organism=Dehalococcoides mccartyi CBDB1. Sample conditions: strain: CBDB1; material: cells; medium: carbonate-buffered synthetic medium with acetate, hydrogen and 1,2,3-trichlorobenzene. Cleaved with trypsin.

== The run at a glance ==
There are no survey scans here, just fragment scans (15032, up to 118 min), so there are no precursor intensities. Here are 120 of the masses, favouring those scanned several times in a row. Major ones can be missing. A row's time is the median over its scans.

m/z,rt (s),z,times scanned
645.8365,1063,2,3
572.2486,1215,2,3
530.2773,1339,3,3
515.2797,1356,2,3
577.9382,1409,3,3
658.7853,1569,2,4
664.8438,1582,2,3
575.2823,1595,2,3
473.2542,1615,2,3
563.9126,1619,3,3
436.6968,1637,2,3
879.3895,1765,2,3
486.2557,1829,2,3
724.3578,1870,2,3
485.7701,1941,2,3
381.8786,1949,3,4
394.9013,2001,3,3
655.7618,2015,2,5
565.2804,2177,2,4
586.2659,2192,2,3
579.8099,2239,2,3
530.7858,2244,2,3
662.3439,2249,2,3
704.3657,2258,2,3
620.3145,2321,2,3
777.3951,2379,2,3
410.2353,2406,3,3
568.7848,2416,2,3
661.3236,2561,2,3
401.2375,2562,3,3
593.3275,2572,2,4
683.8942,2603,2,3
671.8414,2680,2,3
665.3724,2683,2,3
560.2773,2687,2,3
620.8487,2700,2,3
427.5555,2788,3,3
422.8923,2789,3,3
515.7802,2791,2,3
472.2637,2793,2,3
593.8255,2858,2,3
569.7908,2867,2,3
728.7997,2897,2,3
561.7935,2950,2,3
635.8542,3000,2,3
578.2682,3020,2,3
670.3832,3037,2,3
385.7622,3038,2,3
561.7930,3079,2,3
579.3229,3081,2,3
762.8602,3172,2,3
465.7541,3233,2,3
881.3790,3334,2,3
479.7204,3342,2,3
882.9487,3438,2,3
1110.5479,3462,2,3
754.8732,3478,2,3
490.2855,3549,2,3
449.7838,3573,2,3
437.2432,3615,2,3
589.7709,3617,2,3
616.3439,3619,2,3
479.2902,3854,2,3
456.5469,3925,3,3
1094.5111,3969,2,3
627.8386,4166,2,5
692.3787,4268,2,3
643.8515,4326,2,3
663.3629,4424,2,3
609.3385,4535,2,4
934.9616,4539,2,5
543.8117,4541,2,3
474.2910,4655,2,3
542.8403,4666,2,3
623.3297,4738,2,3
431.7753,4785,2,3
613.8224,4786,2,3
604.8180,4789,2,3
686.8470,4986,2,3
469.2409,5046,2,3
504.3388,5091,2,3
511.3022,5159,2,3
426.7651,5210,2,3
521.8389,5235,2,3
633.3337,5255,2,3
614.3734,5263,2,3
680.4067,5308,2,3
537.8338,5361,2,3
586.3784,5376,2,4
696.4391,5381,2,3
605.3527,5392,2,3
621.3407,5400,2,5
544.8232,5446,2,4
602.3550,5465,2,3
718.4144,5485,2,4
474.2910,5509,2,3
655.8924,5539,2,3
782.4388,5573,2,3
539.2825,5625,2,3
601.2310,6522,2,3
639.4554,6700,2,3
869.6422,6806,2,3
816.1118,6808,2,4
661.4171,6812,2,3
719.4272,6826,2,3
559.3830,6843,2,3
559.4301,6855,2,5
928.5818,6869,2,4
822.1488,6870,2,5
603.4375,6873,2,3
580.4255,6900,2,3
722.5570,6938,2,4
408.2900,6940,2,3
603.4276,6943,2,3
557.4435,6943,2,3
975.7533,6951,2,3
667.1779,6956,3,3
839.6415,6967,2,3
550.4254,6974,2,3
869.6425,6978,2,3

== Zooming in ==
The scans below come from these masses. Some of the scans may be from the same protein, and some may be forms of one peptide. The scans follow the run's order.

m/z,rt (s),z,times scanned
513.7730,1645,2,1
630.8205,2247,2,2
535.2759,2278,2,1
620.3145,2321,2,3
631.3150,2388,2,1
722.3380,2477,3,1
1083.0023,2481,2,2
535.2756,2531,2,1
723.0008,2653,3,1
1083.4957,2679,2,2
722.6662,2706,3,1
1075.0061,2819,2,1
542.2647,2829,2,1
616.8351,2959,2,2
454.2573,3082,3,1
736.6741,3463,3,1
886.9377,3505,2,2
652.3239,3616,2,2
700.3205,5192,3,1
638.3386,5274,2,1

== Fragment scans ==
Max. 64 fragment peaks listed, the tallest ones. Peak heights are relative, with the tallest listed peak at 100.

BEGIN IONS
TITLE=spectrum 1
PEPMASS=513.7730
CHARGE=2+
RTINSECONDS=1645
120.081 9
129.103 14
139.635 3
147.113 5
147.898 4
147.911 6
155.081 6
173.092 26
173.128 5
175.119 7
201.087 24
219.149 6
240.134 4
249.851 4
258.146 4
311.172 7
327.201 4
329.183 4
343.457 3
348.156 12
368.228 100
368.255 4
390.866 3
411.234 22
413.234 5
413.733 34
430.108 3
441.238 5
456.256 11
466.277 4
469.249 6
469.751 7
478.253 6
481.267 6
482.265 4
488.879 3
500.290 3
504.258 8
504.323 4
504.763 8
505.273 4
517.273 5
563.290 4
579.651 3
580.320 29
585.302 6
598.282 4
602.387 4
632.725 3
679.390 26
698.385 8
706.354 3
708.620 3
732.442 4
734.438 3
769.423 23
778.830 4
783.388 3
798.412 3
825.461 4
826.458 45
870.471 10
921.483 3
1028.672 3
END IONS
Putative peptide: AEFVNYKR
Estimated confidence: highly likely
Protein: Protein GrpE (grpE, A0A916KN20)
Ion assignments:
120.08,F immonium
173.09,a2
175.12,y1
201.09,b2
348.16,b3
413.73,y6(2+)
466.28,y3
469.25,y7-H2O(2+)
478.25,y7(2+)
504.76,prec-H2O(2+)
505.27,int(VNYK)
563.29,y4-NH3
580.32,y4
679.39,y5
826.46,y6

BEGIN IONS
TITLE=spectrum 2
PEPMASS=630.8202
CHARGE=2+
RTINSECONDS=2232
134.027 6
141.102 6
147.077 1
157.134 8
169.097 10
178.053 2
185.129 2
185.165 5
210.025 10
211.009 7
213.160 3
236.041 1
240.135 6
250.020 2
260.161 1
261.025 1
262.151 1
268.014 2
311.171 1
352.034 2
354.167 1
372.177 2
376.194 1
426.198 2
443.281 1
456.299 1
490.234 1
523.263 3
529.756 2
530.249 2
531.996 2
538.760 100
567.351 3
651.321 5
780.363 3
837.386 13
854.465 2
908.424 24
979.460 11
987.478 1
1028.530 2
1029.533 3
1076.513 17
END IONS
Putative peptide: AIPAAGEQFNSR
Estimated confidence: almost certain
Protein: Protein GrpE (grpE, A0A916KN20)
Ion assignments:
141.10,int(PA-CO)
157.13,a2
169.10,int(PA)
185.13,b2
240.14,int(PAA)
262.15,y2
376.19,y3
426.20,int(PAAGE)
490.23,y9(2+)
523.26,y4
529.76,y10-H2O(2+)
530.25,y10-NH3(2+)
538.76,y10(2+)
651.32,y5
780.36,y6
837.39,y7
908.42,y8
979.46,y9
1076.51,y10

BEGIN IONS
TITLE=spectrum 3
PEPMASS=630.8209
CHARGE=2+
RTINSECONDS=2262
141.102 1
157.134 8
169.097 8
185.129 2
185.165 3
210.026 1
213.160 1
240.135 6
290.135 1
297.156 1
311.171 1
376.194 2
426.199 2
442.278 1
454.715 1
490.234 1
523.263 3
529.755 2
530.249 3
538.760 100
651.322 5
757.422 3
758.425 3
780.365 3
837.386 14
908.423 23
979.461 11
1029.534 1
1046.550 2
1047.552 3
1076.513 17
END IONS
The same precursor as scan 2. Shared peaks include scan 2's y5, y6, y7, y8, y9, y9(2+), y10 and y10(2+).
Putative peptide: AIPAAGEQFNSR
Estimated confidence: almost certain
Protein: Protein GrpE (grpE, A0A916KN20)
Ion assignments:
141.10,int(PA-CO)
157.13,a2
169.10,int(PA)
185.13,b2
240.14,int(PAA)
297.16,int(PAAG)
376.19,y3
426.20,int(PAAGE)
454.72,y8(2+)
490.23,y9(2+)
523.26,y4
529.76,y10-H2O(2+)
530.25,y10-NH3(2+)
538.76,y10(2+)
651.32,y5
780.37,y6
837.39,y7
908.42,y8
979.46,y9
1076.51,y10

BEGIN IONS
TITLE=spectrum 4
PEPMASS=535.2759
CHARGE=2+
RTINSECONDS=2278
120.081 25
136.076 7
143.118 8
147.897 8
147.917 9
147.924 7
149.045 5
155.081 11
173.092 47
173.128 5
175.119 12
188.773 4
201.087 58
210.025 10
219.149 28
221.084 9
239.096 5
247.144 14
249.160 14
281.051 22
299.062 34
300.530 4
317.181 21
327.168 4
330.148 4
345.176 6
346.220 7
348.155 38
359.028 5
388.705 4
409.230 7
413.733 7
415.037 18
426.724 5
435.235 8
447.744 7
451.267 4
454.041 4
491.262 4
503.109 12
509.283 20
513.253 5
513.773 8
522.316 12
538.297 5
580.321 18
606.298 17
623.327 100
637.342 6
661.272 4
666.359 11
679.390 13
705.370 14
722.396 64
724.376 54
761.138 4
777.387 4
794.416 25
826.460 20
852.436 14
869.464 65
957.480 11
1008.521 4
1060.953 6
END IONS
Compared with scan 1, the neutral mass is about 43.01 Da heavier. The peaks in common include scan 1's b2, b3 and y1. Shifted by that mass, divided by the ion's charge: that scan's y3 to 509.28, y4 to 623.33, y5 to 722.40, y6 to 869.46, y6(2+) to 435.24.
Putative peptide: AEFVNYK[Carbamyl]R
Estimated confidence: highly likely
Protein: Protein GrpE (grpE, A0A916KN20)
Ion assignments:
120.08,F immonium
136.08,Y immonium
173.09,a2
175.12,y1
201.09,b2
219.15,int(FV-CO)
247.14,int(FV)
330.15,b3-H2O
346.22,y2
348.16,b3
426.72,y6-NH3(2+)
435.24,y6(2+)
509.28,y3
606.30,y4-NH3
623.33,y4
705.37,y5-NH3
722.40,y5
852.44,y6-NH3
869.46,y6

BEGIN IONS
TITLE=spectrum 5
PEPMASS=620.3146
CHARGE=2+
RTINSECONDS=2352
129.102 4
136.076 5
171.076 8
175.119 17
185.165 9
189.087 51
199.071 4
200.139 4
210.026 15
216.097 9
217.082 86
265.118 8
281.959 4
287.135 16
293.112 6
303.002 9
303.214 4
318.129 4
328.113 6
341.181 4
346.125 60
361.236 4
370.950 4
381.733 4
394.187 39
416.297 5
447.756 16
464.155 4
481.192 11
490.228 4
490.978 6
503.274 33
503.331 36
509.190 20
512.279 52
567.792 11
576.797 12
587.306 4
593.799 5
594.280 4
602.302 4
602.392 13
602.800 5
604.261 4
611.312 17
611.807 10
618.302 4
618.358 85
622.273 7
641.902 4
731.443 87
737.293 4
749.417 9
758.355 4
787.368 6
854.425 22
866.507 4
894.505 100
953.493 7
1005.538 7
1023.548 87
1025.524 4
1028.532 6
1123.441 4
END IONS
Putative peptide: SEEYLDSLKR
Estimated confidence: almost certain
Protein: Protein GrpE (grpE, A0A916KN20)
Ion assignments:
136.08,Y immonium
175.12,y1
189.09,a2
199.07,b2-H2O
217.08,b2
265.12,int(EY-CO)
293.11,int(EY)
303.21,y2
318.13,a3
328.11,b3-H2O
346.13,b3
416.30,y3
447.76,y7(2+)
481.19,a4
503.27,y8-H2O(2+)
503.33,y4
509.19,b4
512.28,y8(2+)
567.79,y9-H2O(2+)
576.80,y9(2+)
594.28,a5
604.26,b5-H2O
611.31,prec-H2O(2+)
611.81,prec-NH3(2+)
618.36,y5
622.27,b5
731.44,y6
737.29,b6
894.51,y7
1005.54,y8-H2O
1023.55,y8

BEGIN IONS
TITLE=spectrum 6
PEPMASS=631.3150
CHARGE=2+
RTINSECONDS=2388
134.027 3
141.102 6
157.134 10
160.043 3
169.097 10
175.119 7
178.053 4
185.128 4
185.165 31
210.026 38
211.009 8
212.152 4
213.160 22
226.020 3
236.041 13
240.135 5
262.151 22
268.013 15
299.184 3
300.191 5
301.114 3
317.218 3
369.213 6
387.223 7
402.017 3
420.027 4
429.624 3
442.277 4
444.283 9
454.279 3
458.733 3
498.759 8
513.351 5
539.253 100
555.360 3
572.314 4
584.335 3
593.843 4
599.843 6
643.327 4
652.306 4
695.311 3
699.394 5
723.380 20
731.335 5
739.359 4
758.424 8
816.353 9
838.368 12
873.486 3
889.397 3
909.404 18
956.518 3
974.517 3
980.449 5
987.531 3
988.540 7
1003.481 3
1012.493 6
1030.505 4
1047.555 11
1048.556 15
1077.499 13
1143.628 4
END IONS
Compared with scan 3, the neutral mass is about 0.99 Da heavier. Shared peaks include that scan's b2. Moved by the same mass: scan 3's y5 to 652.31, y7 to 838.37, y8 to 909.40, y9 to 980.45, y10 to 1077.50.
Putative peptide: AIPAAGEQFN[Deamidated]SR
Estimated confidence: highly likely
Protein: Protein GrpE (grpE, A0A916KN20)
Ion assignments:
157.13,a2
175.12,y1
185.13,b2
240.14,int(PAA)
262.15,y2
539.25,y10(2+)
652.31,y5
838.37,y7
909.40,y8
980.45,y9
1077.50,y10

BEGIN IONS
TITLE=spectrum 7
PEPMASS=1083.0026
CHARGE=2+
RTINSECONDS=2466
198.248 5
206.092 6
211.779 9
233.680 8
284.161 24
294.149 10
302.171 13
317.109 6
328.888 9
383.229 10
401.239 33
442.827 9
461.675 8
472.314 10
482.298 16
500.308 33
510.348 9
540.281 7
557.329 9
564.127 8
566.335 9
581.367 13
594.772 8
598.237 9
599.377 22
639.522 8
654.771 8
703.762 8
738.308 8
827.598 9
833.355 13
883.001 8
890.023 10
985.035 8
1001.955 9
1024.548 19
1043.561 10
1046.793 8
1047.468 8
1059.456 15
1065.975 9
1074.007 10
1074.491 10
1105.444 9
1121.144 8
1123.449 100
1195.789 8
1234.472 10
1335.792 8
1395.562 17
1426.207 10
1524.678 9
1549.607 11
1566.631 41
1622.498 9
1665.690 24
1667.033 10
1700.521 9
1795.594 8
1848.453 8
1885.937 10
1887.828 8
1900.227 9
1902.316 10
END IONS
Putative peptide: TSLVVVGNGSQPC[Carbamidomethyl]QQNSDM[Oxidation]K
Estimated confidence: highly likely
Protein: Protein GrpE (grpE, A0A916KN20)
Ion assignments:
284.16,b3-H2O
294.15,y2
302.17,b3
317.11,int(NSD)
383.23,b4-H2O
401.24,b4
472.31,a5
482.30,b5-H2O
500.31,b5
581.37,b6-H2O
599.38,b6
738.31,y6
833.36,y15(2+)
1024.55,b11-H2O
1059.46,y9-CH4SO
1074.01,prec-H2O(2+)
1074.49,prec-NH3(2+)
1105.44,y9-H2O
1123.45,y9
1395.56,y12
1549.61,y14-NH3
1566.63,y14
1665.69,y15

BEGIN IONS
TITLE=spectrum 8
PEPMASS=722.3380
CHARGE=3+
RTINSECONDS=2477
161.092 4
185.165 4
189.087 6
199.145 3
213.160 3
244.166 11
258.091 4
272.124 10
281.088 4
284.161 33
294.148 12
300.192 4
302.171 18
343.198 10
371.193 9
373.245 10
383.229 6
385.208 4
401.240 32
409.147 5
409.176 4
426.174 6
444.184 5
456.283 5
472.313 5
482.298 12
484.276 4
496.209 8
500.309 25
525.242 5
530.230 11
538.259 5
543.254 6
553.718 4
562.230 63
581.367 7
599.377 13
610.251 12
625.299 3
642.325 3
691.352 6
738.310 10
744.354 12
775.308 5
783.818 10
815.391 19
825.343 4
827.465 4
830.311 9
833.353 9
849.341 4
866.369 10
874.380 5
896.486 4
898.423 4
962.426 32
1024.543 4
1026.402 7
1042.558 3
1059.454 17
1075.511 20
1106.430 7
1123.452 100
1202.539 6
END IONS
The same neutral mass as scan 7, at another charge and at about the same time. The peaks in common include that scan's b3, b4, b5, b6, y2, y6, y9 and y15(2+).
Putative peptide: TSLVVVGNGSQPC[Carbamidomethyl]QQNSDM[Oxidation]K
Estimated confidence: almost certain
Protein: Protein GrpE (grpE, A0A916KN20)
Ion assignments:
161.09,a2
185.17,int(LV-CO)
189.09,b2
199.15,int(VV)
213.16,int(LV)
258.09,int(PC[Carbamidomethyl])
284.16,b3-H2O
294.15,y2
300.19,int(SLV)
302.17,b3
373.25,a4
383.23,b4-H2O
401.24,b4
409.18,y3
472.31,a5
482.30,b5-H2O
496.21,y4
500.31,b5
530.23,y9-CH4SO(2+)
553.72,y9-NH3(2+)
562.23,y9(2+)
581.37,b6-H2O
599.38,b6
610.25,y5
738.31,y6
775.31,y14-NH3(2+)
783.82,y14(2+)
827.47,b9
833.35,y15(2+)
849.34,y7-NH3
866.37,y7
874.38,y16-NH3(2+)
896.49,b10-H2O
1024.54,b11-H2O
1026.40,y8
1042.56,b11
1059.45,y9-CH4SO
1106.43,y9-NH3
1123.45,y9

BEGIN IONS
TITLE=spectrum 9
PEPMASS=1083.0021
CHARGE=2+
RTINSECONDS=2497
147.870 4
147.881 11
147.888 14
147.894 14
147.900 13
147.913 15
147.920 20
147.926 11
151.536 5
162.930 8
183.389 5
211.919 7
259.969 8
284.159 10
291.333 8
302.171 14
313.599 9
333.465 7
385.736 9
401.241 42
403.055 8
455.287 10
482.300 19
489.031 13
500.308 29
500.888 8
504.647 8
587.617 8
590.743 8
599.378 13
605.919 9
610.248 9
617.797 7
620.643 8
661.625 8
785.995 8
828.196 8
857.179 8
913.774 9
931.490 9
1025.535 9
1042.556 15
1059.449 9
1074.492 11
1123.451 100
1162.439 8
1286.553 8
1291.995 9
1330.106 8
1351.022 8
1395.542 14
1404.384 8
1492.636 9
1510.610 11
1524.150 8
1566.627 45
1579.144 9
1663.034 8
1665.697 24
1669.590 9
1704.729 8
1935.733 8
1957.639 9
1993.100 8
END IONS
Same precursor as scan 7. Shared peaks include that scan's b3, b4, b5, b6, y9, y12, y14 and y15.
Putative peptide: TSLVVVGNGSQPC[Carbamidomethyl]QQNSDM[Oxidation]K
Estimated confidence: highly likely
Protein: Protein GrpE (grpE, A0A916KN20)
Ion assignments:
284.16,b3-H2O
302.17,b3
401.24,b4
482.30,b5-H2O
500.31,b5
599.38,b6
610.25,y5
1025.54,b11-NH3
1042.56,b11
1059.45,y9-CH4SO
1074.49,prec-NH3(2+)
1123.45,y9
1395.54,y12
1566.63,y14
1665.70,y15

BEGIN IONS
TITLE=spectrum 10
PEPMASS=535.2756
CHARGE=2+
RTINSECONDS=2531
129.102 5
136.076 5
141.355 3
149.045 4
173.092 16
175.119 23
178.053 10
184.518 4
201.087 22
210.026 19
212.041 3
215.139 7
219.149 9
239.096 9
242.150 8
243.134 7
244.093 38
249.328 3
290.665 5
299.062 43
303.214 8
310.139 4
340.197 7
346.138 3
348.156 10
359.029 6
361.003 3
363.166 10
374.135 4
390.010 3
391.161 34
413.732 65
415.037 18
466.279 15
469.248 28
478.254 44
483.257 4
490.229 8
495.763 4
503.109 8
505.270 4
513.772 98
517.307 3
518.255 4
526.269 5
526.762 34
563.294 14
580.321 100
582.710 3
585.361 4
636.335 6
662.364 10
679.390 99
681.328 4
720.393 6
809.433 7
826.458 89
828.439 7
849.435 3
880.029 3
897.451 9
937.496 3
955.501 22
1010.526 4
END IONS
Relative to scan 1, this peptide measures about 43.01 Da heavier. The peaks in common include that scan's y1, y3, y4, y5, y6, y6(2+) and y7(2+). Shifted by that mass: that scan's b2 to 244.09, b3 to 391.16.
Putative peptide: [Carbamyl]-AEFVNYKR
Estimated confidence: highly likely
Protein: Protein GrpE (grpE, A0A916KN20)
Ion assignments:
136.08,Y immonium
175.12,y1
244.09,b2
290.67,y4(2+)
303.21,y2
340.20,y5(2+)
363.17,a3
391.16,b3
413.73,y6(2+)
466.28,y3
469.25,y7-H2O(2+)
478.25,y7(2+)
490.23,b4
526.27,prec-H2O(2+)
526.76,prec-NH3(2+)
563.29,y4-NH3
580.32,y4
662.36,y5-NH3
679.39,y5
809.43,y6-NH3
826.46,y6
937.50,y7-H2O
955.50,y7

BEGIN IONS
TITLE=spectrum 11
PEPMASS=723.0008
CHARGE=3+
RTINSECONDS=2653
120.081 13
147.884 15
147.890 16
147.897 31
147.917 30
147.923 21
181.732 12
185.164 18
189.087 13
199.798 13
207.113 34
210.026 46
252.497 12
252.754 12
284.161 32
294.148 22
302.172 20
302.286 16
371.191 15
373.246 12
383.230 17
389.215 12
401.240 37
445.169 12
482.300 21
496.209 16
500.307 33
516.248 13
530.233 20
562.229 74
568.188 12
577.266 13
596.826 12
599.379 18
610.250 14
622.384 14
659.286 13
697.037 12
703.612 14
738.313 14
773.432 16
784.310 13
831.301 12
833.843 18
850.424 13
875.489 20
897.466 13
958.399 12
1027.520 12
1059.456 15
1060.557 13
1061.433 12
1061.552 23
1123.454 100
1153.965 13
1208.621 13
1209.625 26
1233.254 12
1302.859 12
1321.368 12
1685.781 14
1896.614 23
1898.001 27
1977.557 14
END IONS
Putative peptide: TSLVVVGN[Deamidated]GSQPC[Carbamidomethyl]QQNSDM[Oxidation]K as its M+1 isotope
Estimated confidence: highly likely
Protein: Protein GrpE (grpE, A0A916KN20)
Ion assignments:
189.09,b2
284.16,b3-H2O
294.15,y2
302.17,b3
371.19,int(VVGN[Deamidated])
373.25,a4
383.23,b4-H2O
401.24,b4
445.17,int(QNSD)
482.30,b5-H2O
496.21,y4
500.31,b5
530.23,y9-CH4SO(2+)
562.23,y9(2+)
599.38,b6
610.25,y5
738.31,y6
784.31,y14(2+)
833.84,y15(2+)
897.47,b10-H2O
1059.46,y9-CH4SO
1123.45,y9

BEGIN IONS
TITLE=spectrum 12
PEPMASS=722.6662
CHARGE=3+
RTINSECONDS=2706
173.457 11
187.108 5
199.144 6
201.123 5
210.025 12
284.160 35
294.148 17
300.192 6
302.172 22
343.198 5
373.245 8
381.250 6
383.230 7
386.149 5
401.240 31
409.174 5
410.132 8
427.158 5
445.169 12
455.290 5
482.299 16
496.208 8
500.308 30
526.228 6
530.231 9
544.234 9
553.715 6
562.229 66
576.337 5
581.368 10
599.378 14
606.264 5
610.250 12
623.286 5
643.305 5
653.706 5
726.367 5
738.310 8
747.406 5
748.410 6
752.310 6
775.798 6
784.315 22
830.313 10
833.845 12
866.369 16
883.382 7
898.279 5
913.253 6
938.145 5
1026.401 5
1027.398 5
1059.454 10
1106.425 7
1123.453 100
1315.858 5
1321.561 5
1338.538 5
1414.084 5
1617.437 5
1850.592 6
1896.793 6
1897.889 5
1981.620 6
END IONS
Against scan 8, this peptide measures about 0.98 Da heavier. Shared peaks include scan 8's y3, y4, y5, y6, y7, y8, y9 and y9(2+). Moved by the same mass, divided by the ion's charge: that scan's y14(2+) to 784.32, y15(2+) to 833.85.
Putative peptide: TSLVVVGN[Deamidated]GSQPC[Carbamidomethyl]QQNSDM[Oxidation]K
Estimated confidence: highly likely
Protein: Protein GrpE (grpE, A0A916KN20)
Ion assignments:
199.14,int(VV)
201.12,int(SL)
284.16,b3-H2O
294.15,y2
300.19,int(SLV)
302.17,b3
373.25,a4
383.23,b4-H2O
386.15,int(QPC[Carbamidomethyl])
401.24,b4
409.17,y3
445.17,int(QNSD)
482.30,b5-H2O
496.21,y4
500.31,b5
530.23,y9-CH4SO(2+)
553.72,y9-NH3(2+)
562.23,y9(2+)
581.37,b6-H2O
599.38,b6
610.25,y5
738.31,y6
752.31,y14-CH4SO(2+)
775.80,y14-NH3(2+)
784.32,y14(2+)
833.85,y15(2+)
866.37,y7
883.38,y16(2+)
1026.40,y8
1027.40,y8 M+1
1059.45,y9-CH4SO
1106.43,y9-NH3
1123.45,y9
1338.54,y11

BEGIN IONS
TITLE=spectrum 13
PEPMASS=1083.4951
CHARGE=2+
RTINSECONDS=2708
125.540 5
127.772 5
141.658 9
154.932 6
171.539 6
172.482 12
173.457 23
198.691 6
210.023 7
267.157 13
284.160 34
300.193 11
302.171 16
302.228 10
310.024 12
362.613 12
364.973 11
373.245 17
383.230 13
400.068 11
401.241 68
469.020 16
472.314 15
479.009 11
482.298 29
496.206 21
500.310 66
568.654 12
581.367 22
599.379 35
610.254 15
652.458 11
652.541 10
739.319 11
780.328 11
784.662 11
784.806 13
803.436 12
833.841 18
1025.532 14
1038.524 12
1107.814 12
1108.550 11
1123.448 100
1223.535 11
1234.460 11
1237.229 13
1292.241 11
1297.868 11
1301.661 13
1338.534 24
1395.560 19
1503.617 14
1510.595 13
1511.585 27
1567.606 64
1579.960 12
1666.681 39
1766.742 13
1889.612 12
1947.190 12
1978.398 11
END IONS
Same neutral mass as scan 12, in a different charge state and at about the same time. The peaks in common include that scan's b4, b5, b6, y4, y5, y9, y11 and y15(2+).
Putative peptide: TSLVVVGN[Deamidated]GSQPC[Carbamidomethyl]QQNSDM[Oxidation]K
Estimated confidence: almost certain
Protein: Protein GrpE (grpE, A0A916KN20)
Ion assignments:
284.16,b3-H2O
300.19,int(SLV)
302.17,b3
373.25,a4
383.23,b4-H2O
401.24,b4
472.31,a5
482.30,b5-H2O
496.21,y4
500.31,b5
581.37,b6-H2O
599.38,b6
610.25,y5
833.84,y15(2+)
1025.53,b11-H2O
1123.45,y9
1338.53,y11
1395.56,y12
1503.62,y14-CH4SO
1510.60,y13
1567.61,y14
1666.68,y15

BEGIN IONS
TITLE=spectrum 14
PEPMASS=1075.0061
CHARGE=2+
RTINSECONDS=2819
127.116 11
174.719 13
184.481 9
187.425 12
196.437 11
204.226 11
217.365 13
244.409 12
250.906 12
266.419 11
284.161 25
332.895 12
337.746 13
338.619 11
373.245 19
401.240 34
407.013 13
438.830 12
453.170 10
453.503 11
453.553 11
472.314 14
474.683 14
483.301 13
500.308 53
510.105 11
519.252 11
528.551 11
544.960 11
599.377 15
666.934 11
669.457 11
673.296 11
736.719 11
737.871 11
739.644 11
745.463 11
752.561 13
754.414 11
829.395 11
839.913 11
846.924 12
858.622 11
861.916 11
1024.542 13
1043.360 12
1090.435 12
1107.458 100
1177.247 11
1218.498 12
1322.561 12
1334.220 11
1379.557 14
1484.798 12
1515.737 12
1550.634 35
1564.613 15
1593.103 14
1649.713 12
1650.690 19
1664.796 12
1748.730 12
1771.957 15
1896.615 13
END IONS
Relative to scan 9, the neutral mass is about 15.99 Da lighter. Recurring here: scan 9's b4, b5 and b6. Moved by the same mass: that scan's y9 to 1107.46, y12 to 1379.56, y14 to 1550.63, y15 to 1649.71.
Putative peptide: TSLVVVGNGSQPC[Carbamidomethyl]QQNSDMK
Estimated confidence: highly likely
Protein: Protein GrpE (grpE, A0A916KN20)
Ion assignments:
284.16,b3-H2O
373.25,a4
401.24,b4
472.31,a5
500.31,b5
599.38,b6
1024.54,b11-H2O
1090.44,y9-NH3
1107.46,y9
1218.50,y10-NH3
1322.56,y11
1379.56,y12
1550.63,y14
1649.71,y15

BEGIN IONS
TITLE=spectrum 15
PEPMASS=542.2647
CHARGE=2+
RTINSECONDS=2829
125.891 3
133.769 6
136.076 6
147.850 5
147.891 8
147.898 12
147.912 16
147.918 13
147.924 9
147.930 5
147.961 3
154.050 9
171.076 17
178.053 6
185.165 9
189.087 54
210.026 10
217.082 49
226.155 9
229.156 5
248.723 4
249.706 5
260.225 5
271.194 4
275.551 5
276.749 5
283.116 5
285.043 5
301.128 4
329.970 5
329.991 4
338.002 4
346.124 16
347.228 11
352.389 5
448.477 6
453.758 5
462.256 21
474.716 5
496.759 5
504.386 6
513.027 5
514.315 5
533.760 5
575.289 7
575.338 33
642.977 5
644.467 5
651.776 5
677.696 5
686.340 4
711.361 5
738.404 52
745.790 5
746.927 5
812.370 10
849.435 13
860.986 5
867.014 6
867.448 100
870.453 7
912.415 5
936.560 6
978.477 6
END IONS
Compared with scan 5, the neutral mass is about 156.10 Da lighter. Recurring here: scan 5's b2 and b3. Moved by the same mass: that scan's y4 to 347.23 (y3 here), y5 to 462.26 (y4 here), y6 to 575.34 (y5 here), y7 to 738.40 (y6 here), y8 to 867.45 (y7 here).
Putative peptide: SEEYLDSLK
Estimated confidence: almost certain
Protein: Protein GrpE (grpE, A0A916KN20)
Ion assignments:
136.08,Y immonium
189.09,a2
217.08,b2
346.12,b3
347.23,y3
462.26,y4
575.34,y5
738.40,y6
849.44,y7-H2O
867.45,y7
978.48,y8-H2O

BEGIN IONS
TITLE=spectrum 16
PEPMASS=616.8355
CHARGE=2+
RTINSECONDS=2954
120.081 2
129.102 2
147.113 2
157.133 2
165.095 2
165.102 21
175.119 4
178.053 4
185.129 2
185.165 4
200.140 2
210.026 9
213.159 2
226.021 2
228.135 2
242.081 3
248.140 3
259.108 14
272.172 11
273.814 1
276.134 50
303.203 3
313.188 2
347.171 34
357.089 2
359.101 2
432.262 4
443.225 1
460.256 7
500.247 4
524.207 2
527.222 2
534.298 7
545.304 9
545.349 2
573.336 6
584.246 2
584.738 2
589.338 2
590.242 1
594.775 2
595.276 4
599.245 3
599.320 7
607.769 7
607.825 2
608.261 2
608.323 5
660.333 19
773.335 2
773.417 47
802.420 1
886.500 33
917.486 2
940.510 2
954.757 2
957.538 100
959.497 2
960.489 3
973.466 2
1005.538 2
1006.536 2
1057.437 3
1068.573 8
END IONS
Putative peptide: FQAILDNQGVK
Estimated confidence: almost certain
Protein: Protein GrpE (grpE, A0A916KN20)
Ion assignments:
120.08,F immonium
129.10,y1-H2O
147.11,y1
157.13,int(AI-CO)
185.13,int(AI)
248.14,a2
259.11,b2-NH3
276.13,b2
303.20,y3
313.19,int(QAI)
347.17,b3
432.26,a4
443.23,b4-NH3
460.26,b4
534.30,y10-H2O(2+)
545.30,y5
545.35,a5
573.34,b5
607.83,prec-H2O(2+)
608.32,prec-NH3(2+)
660.33,y6
773.42,y7
886.50,y8
940.51,y9-NH3
957.54,y9
1068.57,y10-NH3

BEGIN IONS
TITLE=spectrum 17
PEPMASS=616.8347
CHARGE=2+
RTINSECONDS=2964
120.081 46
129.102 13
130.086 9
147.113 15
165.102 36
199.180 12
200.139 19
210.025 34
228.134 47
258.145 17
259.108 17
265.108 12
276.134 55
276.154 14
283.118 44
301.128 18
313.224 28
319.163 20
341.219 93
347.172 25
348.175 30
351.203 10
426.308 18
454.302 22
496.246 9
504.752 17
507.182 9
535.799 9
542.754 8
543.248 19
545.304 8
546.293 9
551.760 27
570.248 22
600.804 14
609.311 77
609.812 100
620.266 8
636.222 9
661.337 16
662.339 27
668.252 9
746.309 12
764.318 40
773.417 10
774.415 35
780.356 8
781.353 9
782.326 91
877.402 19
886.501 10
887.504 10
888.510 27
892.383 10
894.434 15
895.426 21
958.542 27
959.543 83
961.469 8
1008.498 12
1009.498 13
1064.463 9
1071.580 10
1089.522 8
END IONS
Same precursor as scan 16 and at about the same time. Shared peaks include scan 16's b2, b3, y1, y5, y7 and y8.
Putative peptide: FQAILDNQGVK
Estimated confidence: highly likely
Protein: Protein GrpE (grpE, A0A916KN20)
Ion assignments:
120.08,F immonium
129.10,y1-H2O
130.09,y1-NH3
147.11,y1
259.11,b2-NH3
276.13,b2
347.17,b3
545.30,y5
773.42,y7
886.50,y8
887.50,y8 M+1

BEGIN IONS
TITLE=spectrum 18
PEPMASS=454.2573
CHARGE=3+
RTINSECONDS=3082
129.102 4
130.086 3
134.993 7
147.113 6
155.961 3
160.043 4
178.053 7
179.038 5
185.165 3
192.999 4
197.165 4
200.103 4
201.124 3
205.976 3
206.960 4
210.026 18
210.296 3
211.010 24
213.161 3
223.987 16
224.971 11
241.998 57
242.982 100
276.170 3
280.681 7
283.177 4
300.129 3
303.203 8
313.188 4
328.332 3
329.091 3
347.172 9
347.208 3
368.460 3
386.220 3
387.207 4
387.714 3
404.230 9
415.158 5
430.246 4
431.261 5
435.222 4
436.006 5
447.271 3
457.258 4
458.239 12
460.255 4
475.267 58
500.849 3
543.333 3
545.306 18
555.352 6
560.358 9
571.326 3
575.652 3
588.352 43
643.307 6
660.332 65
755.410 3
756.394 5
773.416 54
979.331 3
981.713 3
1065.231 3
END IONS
Compared with scan 16, the neutral mass is about 128.09 Da heavier. The peaks in common include scan 16's y1, y3, y5, y6 and y7. Moved by the same mass: that scan's b2 to 404.23 (b3 here), b3 to 475.27 (b4 here), b4 to 588.35 (b5 here).
Putative peptide: KFQAILDNQGVK
Estimated confidence: almost certain
Protein: Protein GrpE (grpE, A0A916KN20)
Ion assignments:
129.10,y1-H2O
130.09,y1-NH3
147.11,y1
200.10,int(QA)
276.17,b2
300.13,int(NQG)
303.20,y3
313.19,int(QAI)
347.17,int(FQA)
386.22,b3-H2O
404.23,b3
415.16,int(DNQG)
431.26,y4
447.27,a4
457.26,b4-H2O
458.24,b4-NH3
460.26,int(FQAI)
475.27,b4
545.31,y5
560.36,a5
571.33,b5-NH3
588.35,b5
643.31,y6-NH3
660.33,y6
755.41,y7-H2O
756.39,y7-NH3
773.42,y7

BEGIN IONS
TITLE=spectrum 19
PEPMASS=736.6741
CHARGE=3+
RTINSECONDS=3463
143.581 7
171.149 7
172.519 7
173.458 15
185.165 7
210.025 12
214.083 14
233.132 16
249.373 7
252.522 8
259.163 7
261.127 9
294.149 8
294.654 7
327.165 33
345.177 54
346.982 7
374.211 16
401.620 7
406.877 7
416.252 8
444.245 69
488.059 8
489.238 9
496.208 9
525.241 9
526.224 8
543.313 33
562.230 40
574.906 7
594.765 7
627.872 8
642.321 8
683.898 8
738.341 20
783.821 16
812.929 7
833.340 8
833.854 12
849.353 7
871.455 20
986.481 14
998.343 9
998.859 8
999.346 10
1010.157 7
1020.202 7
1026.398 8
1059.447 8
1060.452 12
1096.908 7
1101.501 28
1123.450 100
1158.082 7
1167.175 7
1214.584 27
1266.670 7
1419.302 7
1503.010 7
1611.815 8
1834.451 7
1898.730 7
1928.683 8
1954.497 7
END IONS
Putative peptide: [Carbamyl]-TSLVVVGNGSQPC[Carbamidomethyl]QQNSDM[Oxidation]K
Estimated confidence: about even
Protein: Protein GrpE (grpE, A0A916KN20), if the peptide is right
Ion assignments:
214.08,b2-H2O
294.15,y2
327.17,b3-H2O
345.18,b3
416.25,a4
444.25,b4
496.21,y4
543.31,b5
562.23,y9(2+)
783.82,y14(2+)
1026.40,y8
1059.45,y9-CH4SO
1123.45,y9

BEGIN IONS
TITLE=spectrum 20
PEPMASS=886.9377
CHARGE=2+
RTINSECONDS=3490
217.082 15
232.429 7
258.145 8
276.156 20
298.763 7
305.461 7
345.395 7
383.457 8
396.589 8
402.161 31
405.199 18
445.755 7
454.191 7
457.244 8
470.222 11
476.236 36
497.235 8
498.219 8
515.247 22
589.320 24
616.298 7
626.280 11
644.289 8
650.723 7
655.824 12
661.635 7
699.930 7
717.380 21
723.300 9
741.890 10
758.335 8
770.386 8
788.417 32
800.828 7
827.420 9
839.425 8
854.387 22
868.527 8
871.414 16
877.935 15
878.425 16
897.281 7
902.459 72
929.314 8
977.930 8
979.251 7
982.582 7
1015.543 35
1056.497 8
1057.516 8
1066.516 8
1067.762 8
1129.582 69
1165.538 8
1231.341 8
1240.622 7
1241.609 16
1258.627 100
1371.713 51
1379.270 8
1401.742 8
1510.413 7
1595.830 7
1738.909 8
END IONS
Putative peptide: TDGQLENLNAQLAEEK
Estimated confidence: almost certain
Protein: Protein GrpE (grpE, A0A916KN20)
Ion assignments:
217.08,b2
258.15,y2-H2O
276.16,y2
402.16,b4
405.20,y3
476.24,y4
497.24,b5-H2O
498.22,b5-NH3
515.25,b5
589.32,y5
616.30,a6
626.28,b6-H2O
644.29,b6
717.38,y6
758.34,b7
770.39,y14-NH3(2+)
788.42,y7
854.39,b8-NH3
871.41,b8
877.94,prec-H2O(2+)
878.43,prec-NH3(2+)
902.46,y8
1015.54,y9
1056.50,b10
1129.58,y10
1240.62,y11-H2O
1241.61,y11-NH3
1258.63,y11
1371.71,y12

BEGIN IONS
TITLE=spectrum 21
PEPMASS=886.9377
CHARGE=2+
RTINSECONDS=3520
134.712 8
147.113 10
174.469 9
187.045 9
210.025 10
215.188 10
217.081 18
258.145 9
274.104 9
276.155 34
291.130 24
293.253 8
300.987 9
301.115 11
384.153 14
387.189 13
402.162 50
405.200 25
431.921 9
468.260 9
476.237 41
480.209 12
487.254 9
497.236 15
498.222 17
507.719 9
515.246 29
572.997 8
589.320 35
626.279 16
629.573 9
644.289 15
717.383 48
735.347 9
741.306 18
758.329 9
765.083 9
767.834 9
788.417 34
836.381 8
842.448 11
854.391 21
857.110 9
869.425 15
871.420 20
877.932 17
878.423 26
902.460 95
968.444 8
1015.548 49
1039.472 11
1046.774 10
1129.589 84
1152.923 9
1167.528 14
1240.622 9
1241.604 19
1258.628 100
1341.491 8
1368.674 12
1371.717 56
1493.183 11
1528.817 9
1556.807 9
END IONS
Same precursor as scan 20. Shared peaks include scan 20's y5, y6, y7, y8, y9, y10, y11 and y12.
Putative peptide: TDGQLENLNAQLAEEK
Estimated confidence: almost certain
Protein: Protein GrpE (grpE, A0A916KN20)
Ion assignments:
147.11,y1
217.08,b2
258.15,y2-H2O
274.10,b3
276.16,y2
301.12,int(DGQ)
384.15,b4-H2O
387.19,y3-H2O
402.16,b4
405.20,y3
476.24,y4
487.25,a5
497.24,b5-H2O
498.22,b5-NH3
515.25,b5
589.32,y5
626.28,b6-H2O
644.29,b6
717.38,y6
741.31,b7-NH3
758.33,b7
788.42,y7
854.39,b8-NH3
871.42,b8
877.93,prec-H2O(2+)
878.42,prec-NH3(2+)
902.46,y8
968.44,b9-NH3
1015.55,y9
1039.47,b10-NH3
1129.59,y10
1167.53,b11-NH3
1240.62,y11-H2O
1241.60,y11-NH3
1258.63,y11
1368.67,b13
1371.72,y12
1556.81,y14

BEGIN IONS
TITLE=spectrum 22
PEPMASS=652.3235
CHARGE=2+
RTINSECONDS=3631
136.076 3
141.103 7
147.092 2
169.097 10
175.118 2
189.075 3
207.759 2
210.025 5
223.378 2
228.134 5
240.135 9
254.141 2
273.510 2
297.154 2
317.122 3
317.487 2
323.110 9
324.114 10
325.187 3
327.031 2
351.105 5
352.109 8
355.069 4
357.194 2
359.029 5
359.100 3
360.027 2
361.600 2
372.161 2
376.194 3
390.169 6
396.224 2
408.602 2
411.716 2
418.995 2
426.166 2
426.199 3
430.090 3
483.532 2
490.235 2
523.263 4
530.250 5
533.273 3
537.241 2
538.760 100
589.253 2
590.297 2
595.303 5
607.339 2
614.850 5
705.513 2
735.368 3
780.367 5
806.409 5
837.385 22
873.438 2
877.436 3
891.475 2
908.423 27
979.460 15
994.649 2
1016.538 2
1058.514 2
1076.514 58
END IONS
Relative to scan 3, the neutral mass is about 43.01 Da heavier. The peaks in common include scan 3's y4, y6, y7, y8, y9, y9(2+), y10 and y10(2+). Moved by the same mass: that scan's b2 to 228.13.
Putative peptide: [Carbamyl]-AIPAAGEQFNSR
Estimated confidence: highly likely
Protein: Protein GrpE (grpE, A0A916KN20)
Ion assignments:
141.10,int(PA-CO)
169.10,int(PA)
175.12,y1
228.13,b2
240.14,int(PAA)
297.15,int(PAAG)
325.19,b3
376.19,y3
396.22,b4
426.20,int(PAAGE)
490.24,y9(2+)
523.26,y4
530.25,y10-NH3(2+)
538.76,y10(2+)
595.30,y11(2+)
780.37,y6
837.39,y7
908.42,y8
979.46,y9
1076.51,y10

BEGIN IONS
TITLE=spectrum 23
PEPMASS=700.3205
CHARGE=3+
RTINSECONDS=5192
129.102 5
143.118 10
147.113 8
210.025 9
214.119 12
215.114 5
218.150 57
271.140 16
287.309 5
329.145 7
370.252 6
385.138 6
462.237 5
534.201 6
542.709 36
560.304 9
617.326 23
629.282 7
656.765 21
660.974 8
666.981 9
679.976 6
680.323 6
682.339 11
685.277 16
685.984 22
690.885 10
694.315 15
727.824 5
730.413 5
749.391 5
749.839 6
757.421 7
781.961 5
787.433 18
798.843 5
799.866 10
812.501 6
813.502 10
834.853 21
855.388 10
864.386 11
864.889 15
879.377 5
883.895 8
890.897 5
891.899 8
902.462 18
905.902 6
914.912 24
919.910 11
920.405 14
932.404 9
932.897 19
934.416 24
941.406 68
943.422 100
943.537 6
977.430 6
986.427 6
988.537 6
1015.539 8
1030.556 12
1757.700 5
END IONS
Putative peptide: no peptide assigned

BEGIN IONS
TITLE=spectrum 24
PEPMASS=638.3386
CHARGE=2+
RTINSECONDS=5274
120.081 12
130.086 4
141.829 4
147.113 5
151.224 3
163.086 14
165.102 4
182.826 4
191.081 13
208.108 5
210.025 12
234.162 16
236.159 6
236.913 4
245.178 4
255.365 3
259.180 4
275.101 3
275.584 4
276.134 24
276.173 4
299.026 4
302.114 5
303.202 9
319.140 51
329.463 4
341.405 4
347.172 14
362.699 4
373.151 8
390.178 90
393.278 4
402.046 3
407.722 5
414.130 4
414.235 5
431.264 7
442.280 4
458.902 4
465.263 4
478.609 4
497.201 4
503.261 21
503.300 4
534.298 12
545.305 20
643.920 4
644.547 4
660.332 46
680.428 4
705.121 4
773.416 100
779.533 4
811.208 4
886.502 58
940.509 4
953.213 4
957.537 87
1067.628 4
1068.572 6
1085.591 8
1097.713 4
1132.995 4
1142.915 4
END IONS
Compared with scan 16, this peptide measures about 43.01 Da heavier. Shared peaks include scan 16's y1, y3, y5, y6, y7, y8 and y9. Shifted by that mass: scan 16's b2 to 319.14, b3 to 390.18, b4 to 503.26.
Putative peptide: [Carbamyl]-FQAILDNQGVK
Estimated confidence: highly likely
Protein: Protein GrpE (grpE, A0A916KN20)
Ion assignments:
120.08,F immonium
130.09,y1-NH3
147.11,y1
163.09,a1
191.08,b1
302.11,b2-NH3
303.20,y3
319.14,b2
373.15,b3-NH3
390.18,b3
414.24,y4-NH3
431.26,y4
503.26,b4
534.30,y10-H2O(2+)
545.31,y5
660.33,y6
773.42,y7
886.50,y8
940.51,y9-NH3
957.54,y9
1068.57,y10-NH3
1085.59,y10

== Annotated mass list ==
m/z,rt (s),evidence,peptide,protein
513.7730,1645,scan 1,AEFVNYKR,grpE
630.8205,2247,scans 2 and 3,AIPAAGEQFNSR,grpE
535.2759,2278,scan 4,AEFVNYK[Carbamyl]R,grpE
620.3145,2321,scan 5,SEEYLDSLKR,grpE
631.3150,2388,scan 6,AIPAAGEQFN[Deamidated]SR,grpE
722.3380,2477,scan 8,TSLVVVGNGSQPC[Carbamidomethyl]QQNSDM[Oxidation]K,grpE
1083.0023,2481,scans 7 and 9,TSLVVVGNGSQPC[Carbamidomethyl]QQNSDM[Oxidation]K,grpE
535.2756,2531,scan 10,[Carbamyl]-AEFVNYKR,grpE
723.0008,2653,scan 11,TSLVVVGN[Deamidated]GSQPC[Carbamidomethyl]QQNSDM[Oxidation]K as its M+1 isotope,grpE
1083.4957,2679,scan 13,TSLVVVGN[Deamidated]GSQPC[Carbamidomethyl]QQNSDM[Oxidation]K,grpE
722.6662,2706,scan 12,TSLVVVGN[Deamidated]GSQPC[Carbamidomethyl]QQNSDM[Oxidation]K,grpE
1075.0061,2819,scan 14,TSLVVVGNGSQPC[Carbamidomethyl]QQNSDMK,grpE
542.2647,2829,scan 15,SEEYLDSLK,grpE
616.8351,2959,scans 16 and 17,FQAILDNQGVK,grpE
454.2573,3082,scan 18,KFQAILDNQGVK,grpE
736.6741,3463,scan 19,[Carbamyl]-TSLVVVGNGSQPC[Carbamidomethyl]QQNSDM[Oxidation]K (only a guess),"grpE, if the peptide is right"
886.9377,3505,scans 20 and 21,TDGQLENLNAQLAEEK,grpE
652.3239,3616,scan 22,[Carbamyl]-AIPAAGEQFNSR,grpE
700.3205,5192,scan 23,unlabelled,-
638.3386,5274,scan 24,[Carbamyl]-FQAILDNQGVK,grpE

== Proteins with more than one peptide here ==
- Scans 1, 2, 3, 4, 5, 6, 7, 8, 9, 10, 11, 12, 13, 14, 15, 16, 17, 18, 20, 21, 22 and 24: 8 peptides of Protein GrpE (grpE, A0A916KN20). These scans cover residues 22-37, 40-49, 52-59, 113-136 and 168-187 of its 187 residues. Scan 19 may belong here too.